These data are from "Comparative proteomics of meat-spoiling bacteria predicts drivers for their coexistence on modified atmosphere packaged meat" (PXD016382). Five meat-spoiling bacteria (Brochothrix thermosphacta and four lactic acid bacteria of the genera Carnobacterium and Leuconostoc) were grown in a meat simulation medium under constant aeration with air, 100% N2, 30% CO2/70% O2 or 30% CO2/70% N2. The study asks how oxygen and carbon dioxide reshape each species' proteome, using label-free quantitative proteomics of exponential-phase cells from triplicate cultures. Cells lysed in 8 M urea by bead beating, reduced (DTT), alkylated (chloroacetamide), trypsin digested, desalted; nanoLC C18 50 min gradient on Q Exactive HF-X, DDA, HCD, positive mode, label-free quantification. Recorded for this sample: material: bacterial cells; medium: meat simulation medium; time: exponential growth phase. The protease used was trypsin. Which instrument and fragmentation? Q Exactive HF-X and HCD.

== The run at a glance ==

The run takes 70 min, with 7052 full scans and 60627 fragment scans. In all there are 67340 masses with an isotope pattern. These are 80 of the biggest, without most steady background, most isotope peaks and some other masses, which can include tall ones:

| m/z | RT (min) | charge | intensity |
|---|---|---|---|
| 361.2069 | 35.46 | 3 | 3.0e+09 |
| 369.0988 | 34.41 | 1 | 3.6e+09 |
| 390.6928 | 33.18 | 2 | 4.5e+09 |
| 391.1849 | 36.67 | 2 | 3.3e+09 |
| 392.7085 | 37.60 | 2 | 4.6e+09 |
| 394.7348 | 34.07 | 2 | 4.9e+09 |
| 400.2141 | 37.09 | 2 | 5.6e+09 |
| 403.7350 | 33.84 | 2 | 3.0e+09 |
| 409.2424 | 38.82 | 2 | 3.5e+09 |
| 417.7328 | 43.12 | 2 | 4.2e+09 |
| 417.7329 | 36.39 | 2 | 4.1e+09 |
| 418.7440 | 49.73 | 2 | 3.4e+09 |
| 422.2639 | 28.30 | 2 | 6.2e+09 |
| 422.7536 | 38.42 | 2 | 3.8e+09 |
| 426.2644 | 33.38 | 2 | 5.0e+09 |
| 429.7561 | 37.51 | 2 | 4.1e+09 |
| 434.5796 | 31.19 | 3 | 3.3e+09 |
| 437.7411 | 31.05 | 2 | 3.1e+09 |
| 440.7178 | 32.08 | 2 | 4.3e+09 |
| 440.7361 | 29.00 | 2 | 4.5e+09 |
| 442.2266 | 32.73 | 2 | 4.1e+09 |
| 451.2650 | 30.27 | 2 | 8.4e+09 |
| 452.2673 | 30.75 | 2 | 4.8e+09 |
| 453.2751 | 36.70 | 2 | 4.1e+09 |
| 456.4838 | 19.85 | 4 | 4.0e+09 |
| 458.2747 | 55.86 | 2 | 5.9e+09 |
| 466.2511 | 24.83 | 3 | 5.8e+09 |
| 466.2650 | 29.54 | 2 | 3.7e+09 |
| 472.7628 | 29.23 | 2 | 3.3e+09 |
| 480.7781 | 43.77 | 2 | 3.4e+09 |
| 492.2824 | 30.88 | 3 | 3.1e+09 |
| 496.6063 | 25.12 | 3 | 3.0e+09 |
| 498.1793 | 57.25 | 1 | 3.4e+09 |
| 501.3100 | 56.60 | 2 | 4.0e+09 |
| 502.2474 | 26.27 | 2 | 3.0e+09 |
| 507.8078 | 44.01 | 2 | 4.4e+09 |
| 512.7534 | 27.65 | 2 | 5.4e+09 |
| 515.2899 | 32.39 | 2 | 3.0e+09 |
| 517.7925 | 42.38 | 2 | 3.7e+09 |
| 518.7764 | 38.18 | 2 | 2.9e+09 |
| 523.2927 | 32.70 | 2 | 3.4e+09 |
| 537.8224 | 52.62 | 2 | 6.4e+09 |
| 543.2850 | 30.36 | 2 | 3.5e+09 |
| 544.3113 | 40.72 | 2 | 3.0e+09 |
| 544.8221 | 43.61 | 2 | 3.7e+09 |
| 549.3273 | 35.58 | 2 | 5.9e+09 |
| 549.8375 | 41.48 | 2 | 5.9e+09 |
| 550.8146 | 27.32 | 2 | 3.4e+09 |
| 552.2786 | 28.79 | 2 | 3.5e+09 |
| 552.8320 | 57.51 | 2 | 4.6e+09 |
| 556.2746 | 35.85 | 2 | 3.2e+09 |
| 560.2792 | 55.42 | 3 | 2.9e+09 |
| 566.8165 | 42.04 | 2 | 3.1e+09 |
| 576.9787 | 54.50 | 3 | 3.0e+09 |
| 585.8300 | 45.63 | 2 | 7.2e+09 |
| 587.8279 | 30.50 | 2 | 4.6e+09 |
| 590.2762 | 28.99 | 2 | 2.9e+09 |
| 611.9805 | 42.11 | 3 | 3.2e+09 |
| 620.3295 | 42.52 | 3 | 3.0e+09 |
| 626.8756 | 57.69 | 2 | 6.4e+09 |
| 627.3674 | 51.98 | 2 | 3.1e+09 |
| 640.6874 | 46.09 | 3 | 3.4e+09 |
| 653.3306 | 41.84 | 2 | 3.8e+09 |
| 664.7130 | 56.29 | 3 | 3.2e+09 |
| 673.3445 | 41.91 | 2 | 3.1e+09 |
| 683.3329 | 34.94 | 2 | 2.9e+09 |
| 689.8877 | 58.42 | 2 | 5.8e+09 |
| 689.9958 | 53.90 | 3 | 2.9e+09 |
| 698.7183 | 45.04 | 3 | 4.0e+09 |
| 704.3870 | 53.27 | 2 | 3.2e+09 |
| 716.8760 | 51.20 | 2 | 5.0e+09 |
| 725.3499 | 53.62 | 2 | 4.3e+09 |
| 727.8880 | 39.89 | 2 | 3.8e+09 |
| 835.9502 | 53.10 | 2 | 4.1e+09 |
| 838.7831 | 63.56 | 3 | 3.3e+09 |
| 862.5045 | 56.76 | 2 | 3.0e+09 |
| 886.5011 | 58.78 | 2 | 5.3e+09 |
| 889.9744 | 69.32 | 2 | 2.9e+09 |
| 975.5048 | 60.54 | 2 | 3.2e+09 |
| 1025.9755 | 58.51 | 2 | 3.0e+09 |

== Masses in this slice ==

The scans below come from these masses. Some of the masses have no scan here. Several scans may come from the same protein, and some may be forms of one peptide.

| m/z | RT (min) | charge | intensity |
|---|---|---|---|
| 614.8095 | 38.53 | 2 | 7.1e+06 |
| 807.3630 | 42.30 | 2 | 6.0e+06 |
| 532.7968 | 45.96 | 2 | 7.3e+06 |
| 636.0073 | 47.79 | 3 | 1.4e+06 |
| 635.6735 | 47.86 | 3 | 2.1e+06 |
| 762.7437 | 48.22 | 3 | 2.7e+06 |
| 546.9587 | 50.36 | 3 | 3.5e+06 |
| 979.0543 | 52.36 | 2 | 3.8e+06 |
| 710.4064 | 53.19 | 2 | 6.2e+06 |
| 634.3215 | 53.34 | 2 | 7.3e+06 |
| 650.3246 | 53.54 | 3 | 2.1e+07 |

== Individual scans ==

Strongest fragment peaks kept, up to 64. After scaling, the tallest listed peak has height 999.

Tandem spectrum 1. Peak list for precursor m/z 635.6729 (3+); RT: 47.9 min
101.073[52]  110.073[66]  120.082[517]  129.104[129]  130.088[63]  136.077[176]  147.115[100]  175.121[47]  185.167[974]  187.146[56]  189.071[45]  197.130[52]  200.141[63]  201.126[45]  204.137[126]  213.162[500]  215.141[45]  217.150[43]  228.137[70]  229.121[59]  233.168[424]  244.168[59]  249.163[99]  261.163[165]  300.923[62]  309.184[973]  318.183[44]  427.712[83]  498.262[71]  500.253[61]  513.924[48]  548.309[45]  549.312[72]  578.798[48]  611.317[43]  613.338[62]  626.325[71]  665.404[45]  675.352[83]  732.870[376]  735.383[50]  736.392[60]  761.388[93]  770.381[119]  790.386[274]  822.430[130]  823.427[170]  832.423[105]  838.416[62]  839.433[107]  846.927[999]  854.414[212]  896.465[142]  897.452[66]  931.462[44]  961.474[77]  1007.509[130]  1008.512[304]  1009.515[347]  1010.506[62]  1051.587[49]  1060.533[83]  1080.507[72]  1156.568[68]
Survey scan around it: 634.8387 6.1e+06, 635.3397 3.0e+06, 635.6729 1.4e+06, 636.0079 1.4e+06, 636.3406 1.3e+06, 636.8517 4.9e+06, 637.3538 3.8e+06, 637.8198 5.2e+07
Peak annotations: y1 147.115, y4 498.262, y5 626.325, y7 854.414, y7^2 427.712, y9 1080.507, y11^2 675.352, y12^2 732.870, y13^2 790.386, y14^2 846.927, y15^2 896.465, b2 213.162, b9 1051.587, y1-H2O 129.104, y1-NH3 130.088, y14-NH3^2 838.416, a2 185.167, internal ID-CO 201.126, internal ID 229.121, internal IDDR 500.253, immonium Q 101.073, immonium Y 136.077
Rank 1: LVIDDRIPEPMQSTYK [0.99]
Protein: histidine kinase (KII88_08835, A0AB35G1C1)

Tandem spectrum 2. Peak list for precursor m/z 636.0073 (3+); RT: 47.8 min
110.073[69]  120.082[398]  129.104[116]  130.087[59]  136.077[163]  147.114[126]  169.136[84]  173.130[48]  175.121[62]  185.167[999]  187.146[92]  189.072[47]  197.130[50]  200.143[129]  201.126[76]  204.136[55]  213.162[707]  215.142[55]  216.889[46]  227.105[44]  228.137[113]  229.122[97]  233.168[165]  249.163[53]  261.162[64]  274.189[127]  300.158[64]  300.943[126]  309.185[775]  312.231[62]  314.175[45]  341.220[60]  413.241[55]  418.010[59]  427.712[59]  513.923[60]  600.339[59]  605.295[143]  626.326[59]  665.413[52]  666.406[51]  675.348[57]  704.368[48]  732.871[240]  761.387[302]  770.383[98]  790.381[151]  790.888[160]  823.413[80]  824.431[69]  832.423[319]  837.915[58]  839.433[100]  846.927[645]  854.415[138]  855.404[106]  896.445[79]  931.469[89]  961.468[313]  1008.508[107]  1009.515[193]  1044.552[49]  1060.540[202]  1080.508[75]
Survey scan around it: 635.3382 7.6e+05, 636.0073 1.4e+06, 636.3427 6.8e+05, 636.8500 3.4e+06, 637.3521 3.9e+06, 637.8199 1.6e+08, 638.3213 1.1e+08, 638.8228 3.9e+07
Peak annotations: y1 147.114, y5 626.326, y7 854.415, y7^2 427.712, y9 1080.508, y11^2 675.348, y12^2 732.871, y13^2 790.381, y14^2 846.927, y15^2 896.445, b2 213.162, b7^2 413.241, b12^2 704.368, y1-H2O 129.104, y1-NH3 130.087, y14-H2O^2 837.915, a2 185.167, immonium Y 136.077, y13^2 M+1 790.888
Rank 1: LVIDDRIPEPMQSTYK as its M+1 isotope [0.99]
Protein: histidine kinase (KII88_08835, A0AB35G1C1)

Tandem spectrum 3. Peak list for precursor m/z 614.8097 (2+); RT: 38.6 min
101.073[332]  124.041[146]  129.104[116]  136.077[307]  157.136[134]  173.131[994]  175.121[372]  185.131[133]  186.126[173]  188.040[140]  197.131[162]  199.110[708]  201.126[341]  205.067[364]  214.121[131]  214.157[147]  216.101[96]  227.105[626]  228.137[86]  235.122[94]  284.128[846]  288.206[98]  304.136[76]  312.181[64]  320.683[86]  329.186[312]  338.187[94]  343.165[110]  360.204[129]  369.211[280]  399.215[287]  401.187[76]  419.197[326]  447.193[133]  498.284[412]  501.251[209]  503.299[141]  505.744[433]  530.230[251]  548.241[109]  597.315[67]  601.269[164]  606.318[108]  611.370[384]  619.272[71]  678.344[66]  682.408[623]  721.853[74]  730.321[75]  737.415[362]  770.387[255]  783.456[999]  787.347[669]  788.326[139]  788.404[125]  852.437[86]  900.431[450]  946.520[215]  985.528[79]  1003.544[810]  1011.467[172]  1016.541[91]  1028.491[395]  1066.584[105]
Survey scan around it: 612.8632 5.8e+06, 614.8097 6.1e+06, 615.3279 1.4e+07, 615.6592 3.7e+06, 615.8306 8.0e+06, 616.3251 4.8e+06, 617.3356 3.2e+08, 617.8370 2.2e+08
Peak annotations: y1 175.121, y2 338.187, y3 501.251, y5 730.321, y6 787.347, y7 900.431, y8 1028.491, b2 201.126, b3 329.186, y8-NH3 1011.467, y8-H2O^2 505.744, a2 173.131, immonium Q 101.073, immonium Y 136.077
Rank 1: TVQIGNDYYR [0.99]
Protein: histidine kinase (KII88_08835, A0AB35G1C1)

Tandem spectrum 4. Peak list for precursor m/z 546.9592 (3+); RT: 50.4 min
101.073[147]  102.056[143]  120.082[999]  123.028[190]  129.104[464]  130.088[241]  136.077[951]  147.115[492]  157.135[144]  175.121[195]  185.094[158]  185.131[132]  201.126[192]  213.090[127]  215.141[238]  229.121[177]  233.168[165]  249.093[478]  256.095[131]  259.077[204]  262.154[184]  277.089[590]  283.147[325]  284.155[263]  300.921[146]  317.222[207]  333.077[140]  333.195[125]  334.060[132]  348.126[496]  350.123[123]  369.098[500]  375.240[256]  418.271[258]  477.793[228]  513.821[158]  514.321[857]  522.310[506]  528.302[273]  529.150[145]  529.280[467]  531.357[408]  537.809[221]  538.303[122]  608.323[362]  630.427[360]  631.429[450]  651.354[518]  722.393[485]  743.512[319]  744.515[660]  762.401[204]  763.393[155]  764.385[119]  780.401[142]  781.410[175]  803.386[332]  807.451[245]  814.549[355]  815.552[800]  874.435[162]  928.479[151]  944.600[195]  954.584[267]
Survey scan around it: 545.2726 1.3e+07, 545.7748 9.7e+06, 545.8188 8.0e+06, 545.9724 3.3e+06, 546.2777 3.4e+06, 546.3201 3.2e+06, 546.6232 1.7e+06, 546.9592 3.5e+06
Peak annotations: y1 175.121, y2 262.154, y3 375.240, y4 522.310, y5 651.354, y6 722.393, b7 803.386, a2 215.141, immonium E 102.056, immonium F 120.082
Rank 1: IEKESTDIAEFLSR as its M+1 isotope [0.99]
Protein: histidine kinase (KII88_08835, A0AB35G1C1)

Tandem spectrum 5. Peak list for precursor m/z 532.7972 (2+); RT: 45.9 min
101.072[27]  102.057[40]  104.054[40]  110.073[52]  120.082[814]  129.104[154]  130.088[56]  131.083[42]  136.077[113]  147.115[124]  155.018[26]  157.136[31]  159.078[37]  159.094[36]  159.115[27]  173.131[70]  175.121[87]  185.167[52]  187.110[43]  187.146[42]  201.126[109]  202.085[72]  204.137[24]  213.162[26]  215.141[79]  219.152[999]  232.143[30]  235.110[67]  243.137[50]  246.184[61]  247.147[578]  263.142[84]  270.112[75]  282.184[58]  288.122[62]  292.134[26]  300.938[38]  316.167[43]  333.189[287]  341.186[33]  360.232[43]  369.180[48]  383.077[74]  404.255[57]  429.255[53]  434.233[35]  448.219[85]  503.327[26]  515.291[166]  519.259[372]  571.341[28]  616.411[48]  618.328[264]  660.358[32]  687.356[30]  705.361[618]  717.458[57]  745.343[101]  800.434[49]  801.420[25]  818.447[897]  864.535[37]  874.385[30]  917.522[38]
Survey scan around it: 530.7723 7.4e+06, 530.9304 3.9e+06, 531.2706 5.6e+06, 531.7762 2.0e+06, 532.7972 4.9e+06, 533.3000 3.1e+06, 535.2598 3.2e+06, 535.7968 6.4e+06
Peak annotations: y1 175.121, y2 232.143, y3 333.189, y4 448.219, y5 519.259, y6 618.328, y7 705.361, y8 818.447, y9 917.522, b2 247.147, b3 360.232, y3-NH3 316.167, y7-H2O 687.356, y8-H2O 800.434, y8-NH3 801.420, b4-H2O 429.255, a2 219.152, internal TG-CO 131.083, internal TG 159.078, internal SV-CO 159.115, internal LS-CO 173.131, internal VL-CO 185.167, internal SV 187.110, internal LS 201.126, internal VL 213.162, internal ADT-H2O 270.112, internal ADT 288.122, immonium F 120.082
Rank 1: FVLSVADTGR [0.99]
Protein: histidine kinase (KII88_08835, A0AB35G1C1)
Likely co-fragmented peptide: SNFTLVSAVK (2+), giving y1 147.115, b2 202.085, y2 246.184, y4 404.255, y5 503.327, y6 616.411, y7 717.458, y8 864.535

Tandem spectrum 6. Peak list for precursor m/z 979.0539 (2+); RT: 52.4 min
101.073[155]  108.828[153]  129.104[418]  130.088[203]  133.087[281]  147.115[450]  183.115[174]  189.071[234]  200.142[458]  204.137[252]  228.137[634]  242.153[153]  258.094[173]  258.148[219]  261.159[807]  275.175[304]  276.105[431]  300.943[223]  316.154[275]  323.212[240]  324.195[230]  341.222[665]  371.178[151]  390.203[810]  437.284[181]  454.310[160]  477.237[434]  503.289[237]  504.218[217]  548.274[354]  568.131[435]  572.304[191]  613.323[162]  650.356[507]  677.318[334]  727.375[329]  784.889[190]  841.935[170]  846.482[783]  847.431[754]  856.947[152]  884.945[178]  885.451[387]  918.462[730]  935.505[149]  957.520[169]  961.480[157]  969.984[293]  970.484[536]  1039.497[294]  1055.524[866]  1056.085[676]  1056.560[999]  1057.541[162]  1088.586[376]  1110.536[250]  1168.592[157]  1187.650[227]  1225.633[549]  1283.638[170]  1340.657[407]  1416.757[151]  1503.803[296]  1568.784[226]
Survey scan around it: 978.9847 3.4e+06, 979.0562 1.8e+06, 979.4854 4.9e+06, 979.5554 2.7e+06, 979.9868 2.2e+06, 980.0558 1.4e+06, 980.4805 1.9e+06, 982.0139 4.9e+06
Peak annotations: y1 147.115, y2 275.175, y3 390.203, y4 503.289, y5 650.356, y7 846.482, y9 1088.586, y10 1187.650, y12 1416.757, y13 1503.803, b2 228.137, b3 341.222, b4 454.310, y1-H2O 129.104, y1-NH3 130.088, y2-NH3 258.148, y8-NH3 957.520, b3-H2O 323.212, b3-NH3 324.195, b4-NH3 437.284, a1 101.073, a2 200.142
Rank 1: QVLLSTQVNQPVFIDQK [0.99]
Protein: histidine kinase (KII88_08835, A0AB35G1C1)
Likely co-fragmented peptide: GMSLDLDGLHAGIEASEGGK (2+), giving b2 189.071, y2 204.137, y3 261.159, b3 276.105, y5 477.237, b5 504.218, y6 548.274, y7 677.318, y9 847.431, y10 918.462, b10 1039.497, y11 1055.524, b11 1110.536, y13 1225.633, y14 1340.657, y16 1568.784

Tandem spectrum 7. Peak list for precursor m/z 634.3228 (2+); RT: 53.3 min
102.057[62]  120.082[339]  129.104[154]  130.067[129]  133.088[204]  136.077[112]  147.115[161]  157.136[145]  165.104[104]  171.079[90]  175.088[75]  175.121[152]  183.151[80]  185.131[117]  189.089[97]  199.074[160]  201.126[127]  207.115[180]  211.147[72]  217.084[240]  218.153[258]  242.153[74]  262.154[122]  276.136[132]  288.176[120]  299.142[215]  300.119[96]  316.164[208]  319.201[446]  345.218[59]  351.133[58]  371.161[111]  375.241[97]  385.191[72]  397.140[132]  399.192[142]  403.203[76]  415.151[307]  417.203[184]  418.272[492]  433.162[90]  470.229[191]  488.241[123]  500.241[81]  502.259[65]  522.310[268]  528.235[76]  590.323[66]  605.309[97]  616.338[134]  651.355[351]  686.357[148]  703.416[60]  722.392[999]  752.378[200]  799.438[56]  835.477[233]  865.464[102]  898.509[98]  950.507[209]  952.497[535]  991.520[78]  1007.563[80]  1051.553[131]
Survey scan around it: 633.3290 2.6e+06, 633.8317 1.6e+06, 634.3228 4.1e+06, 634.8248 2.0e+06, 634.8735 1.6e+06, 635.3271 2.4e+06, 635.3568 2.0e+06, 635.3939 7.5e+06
Peak annotations: y1 175.121, y2 262.154, y3 375.241, y4 522.310, y5 651.355, y6 722.392, y7 835.477, y8 950.507, y9 1051.553, b2 217.084, b4 433.162, b2-H2O 199.074, b3-H2O 300.119, b4-H2O 415.151, b5-H2O 528.235, a1 102.057, a2 189.089, internal STDI 417.203, immonium F 120.082
Rank 1: ESTDIAEFLSR [0.99]
Protein: histidine kinase (KII88_08835, A0AB35G1C1)

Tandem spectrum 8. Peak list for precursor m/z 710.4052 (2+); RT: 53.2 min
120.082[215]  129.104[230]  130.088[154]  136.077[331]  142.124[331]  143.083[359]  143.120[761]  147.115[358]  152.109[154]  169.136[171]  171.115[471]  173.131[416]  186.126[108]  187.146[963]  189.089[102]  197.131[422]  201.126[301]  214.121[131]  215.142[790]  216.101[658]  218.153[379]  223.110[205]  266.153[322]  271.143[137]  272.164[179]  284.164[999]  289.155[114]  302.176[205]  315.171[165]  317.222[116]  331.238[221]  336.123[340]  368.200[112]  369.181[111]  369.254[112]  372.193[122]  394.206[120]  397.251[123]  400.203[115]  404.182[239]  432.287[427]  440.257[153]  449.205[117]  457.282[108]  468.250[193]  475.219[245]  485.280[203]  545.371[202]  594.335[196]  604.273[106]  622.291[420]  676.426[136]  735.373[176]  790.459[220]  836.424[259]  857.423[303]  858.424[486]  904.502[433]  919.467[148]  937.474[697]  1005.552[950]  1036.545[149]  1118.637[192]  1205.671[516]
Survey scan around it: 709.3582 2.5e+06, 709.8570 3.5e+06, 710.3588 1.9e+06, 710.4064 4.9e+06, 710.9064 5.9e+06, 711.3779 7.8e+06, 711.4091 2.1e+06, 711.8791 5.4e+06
Peak annotations: y1 147.115, y2 218.153, y3 331.238, y4 432.287, y5 545.371, y7 790.459, y8 904.502, y9 1005.552, y10 1118.637, y11 1205.671, b2 215.142, b3 302.176, y1-H2O 129.104, y1-NH3 130.088, y2-NH3 201.126, y11-H2O^2 594.335, b2-H2O 197.131, b3-H2O 284.164, b4-H2O 397.251, b8-H2O 857.423, a2 187.146, internal TS 189.089, internal TN 216.101
Rank 1: LTSLTNNMLTLAK [0.99]
Protein: histidine kinase (KII88_08835, A0AB35G1C1)

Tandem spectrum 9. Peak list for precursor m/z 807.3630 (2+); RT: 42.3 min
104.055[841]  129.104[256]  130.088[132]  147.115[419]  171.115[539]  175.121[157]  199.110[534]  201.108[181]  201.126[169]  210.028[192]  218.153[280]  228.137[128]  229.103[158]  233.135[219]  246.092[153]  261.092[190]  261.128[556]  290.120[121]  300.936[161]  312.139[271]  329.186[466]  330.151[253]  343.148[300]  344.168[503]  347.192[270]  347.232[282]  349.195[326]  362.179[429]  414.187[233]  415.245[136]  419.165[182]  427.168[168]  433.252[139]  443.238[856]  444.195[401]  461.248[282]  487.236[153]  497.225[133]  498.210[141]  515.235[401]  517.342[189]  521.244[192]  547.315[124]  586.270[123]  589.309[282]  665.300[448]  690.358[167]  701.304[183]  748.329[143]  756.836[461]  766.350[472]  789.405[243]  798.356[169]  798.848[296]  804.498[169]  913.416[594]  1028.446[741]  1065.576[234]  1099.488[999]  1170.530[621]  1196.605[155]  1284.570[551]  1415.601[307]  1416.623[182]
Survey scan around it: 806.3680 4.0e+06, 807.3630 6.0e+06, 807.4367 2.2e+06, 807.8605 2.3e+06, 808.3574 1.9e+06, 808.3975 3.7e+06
Peak annotations: y1 147.115, y2 218.153, y3 349.195, y5 521.244, y7 665.300, y8 766.350, y9 913.416, y10 1028.446, y11 1099.488, y12 1170.530, y13 1284.570, y14 1415.601, y15^2 756.836, b2 199.110, b3 330.151, b4 444.195, b5 515.235, b6 586.270, b7 701.304, y1-H2O 129.104, y1-NH3 130.088, y2-NH3 201.126, y8-H2O 748.329, b3-H2O 312.139, b4-NH3 427.168, b5-H2O 497.225, b5-NH3 498.210, a2 171.115, a5 487.236, parent-H2O^2 798.356, parent-NH3^2 798.848, internal PM-CO 201.108, internal PM 229.103, internal MN 246.092, internal PMN 343.148, internal PMNA 414.187, immonium M 104.055
Rank 1: TPMNAADFTGSGDMAK [0.99]
Protein: 3-oxoacyl-ACP reductase (KII88_05905, A0AB35FZH1)
Likely co-fragmented peptide: SAMEMNM(ox)STVAVTVK (2+), giving b3 290.120, y3 347.232, b4 419.165, y5 517.342, y8 804.498, y10 1065.576

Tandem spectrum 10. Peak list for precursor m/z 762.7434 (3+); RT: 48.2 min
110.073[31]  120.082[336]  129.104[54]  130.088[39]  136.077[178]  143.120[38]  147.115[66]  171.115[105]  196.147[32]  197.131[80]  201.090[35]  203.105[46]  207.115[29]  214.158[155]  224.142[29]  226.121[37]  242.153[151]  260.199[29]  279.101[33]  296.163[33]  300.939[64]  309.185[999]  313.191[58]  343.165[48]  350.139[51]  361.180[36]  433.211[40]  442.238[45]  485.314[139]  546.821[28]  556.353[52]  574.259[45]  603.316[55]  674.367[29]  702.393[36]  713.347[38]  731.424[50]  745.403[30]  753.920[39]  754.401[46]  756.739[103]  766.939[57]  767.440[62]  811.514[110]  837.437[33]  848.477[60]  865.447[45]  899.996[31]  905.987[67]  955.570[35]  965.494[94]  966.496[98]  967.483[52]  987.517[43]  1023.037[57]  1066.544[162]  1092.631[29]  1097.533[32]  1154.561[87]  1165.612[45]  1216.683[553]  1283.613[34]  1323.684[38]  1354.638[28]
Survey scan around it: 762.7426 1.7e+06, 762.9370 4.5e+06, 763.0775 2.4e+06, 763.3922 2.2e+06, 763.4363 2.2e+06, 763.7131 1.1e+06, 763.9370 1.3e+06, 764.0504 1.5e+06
Peak annotations: y1 147.115, y2 260.199, y5 485.314, y6 556.353, y10 955.570, y11 1092.631, y11^2 546.821, y15^2 731.424, y16^2 766.939, y17^2 848.477, y18^2 905.987, y19^2 987.517, y20^2 1023.037, b2 242.153, b3 313.191, y1-H2O 129.104, y1-NH3 130.088, b2-H2O 224.142, b3-NH3 296.163, b5-NH3 574.259, a2 214.158, parent-H2O^3 756.739, internal APG 226.121, internal AYD 350.139, immonium H 110.073, immonium Y 136.077, y16^2 M+1 767.440
Rank 1: QLAYDYAAQGLHTNAIAPGAIK [0.99]
Protein: 3-oxoacyl-ACP reductase (KII88_05905, A0AB35FZH1)
Likely co-fragmented peptide: VAAEGMTYVAVDGNK (2+), giving b2 171.115, y4 433.211, y6 603.316, y8 865.447, y9 966.496, y11 1154.561, y12 1283.613

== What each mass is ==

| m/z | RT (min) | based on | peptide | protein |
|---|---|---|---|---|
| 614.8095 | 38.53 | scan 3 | TVQIGNDYYR | histidine kinase (A0AB35G1C1) |
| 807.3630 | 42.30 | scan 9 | TPMNAADFTGSGDMAK | 3-oxoacyl-ACP reductase (A0AB35FZH1) |
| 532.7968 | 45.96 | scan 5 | FVLSVADTGR | histidine kinase (A0AB35G1C1) |
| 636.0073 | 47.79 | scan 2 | LVIDDRIPEPMQSTYK as its M+1 isotope | histidine kinase (A0AB35G1C1) |
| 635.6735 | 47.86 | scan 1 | LVIDDRIPEPMQSTYK | histidine kinase (A0AB35G1C1) |
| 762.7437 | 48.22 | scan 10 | QLAYDYAAQGLHTNAIAPGAIK | 3-oxoacyl-ACP reductase (A0AB35FZH1) |
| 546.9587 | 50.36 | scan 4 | IEKESTDIAEFLSR as its M+1 isotope | histidine kinase (A0AB35G1C1) |
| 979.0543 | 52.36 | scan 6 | QVLLSTQVNQPVFIDQK | histidine kinase (A0AB35G1C1) |
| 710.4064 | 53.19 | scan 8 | LTSLTNNMLTLAK | histidine kinase (A0AB35G1C1) |
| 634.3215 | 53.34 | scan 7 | ESTDIAEFLSR | histidine kinase (A0AB35G1C1) |
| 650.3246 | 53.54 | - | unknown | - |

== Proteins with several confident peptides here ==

- Scans 1, 2, 3, 4, 5, 6, 7 and 8: 7 peptides of histidine kinase (KII88_08835, A0AB35G1C1). These scans cover residues 92-107, 123-132, 256-268, 276-289, 304-320 and 354-363 of its 427 residues.
- Scans 9 and 10: 2 peptides of 3-oxoacyl-ACP reductase (KII88_05905, A0AB35FZH1). These scans cover residues 161-198 of its 245 residues.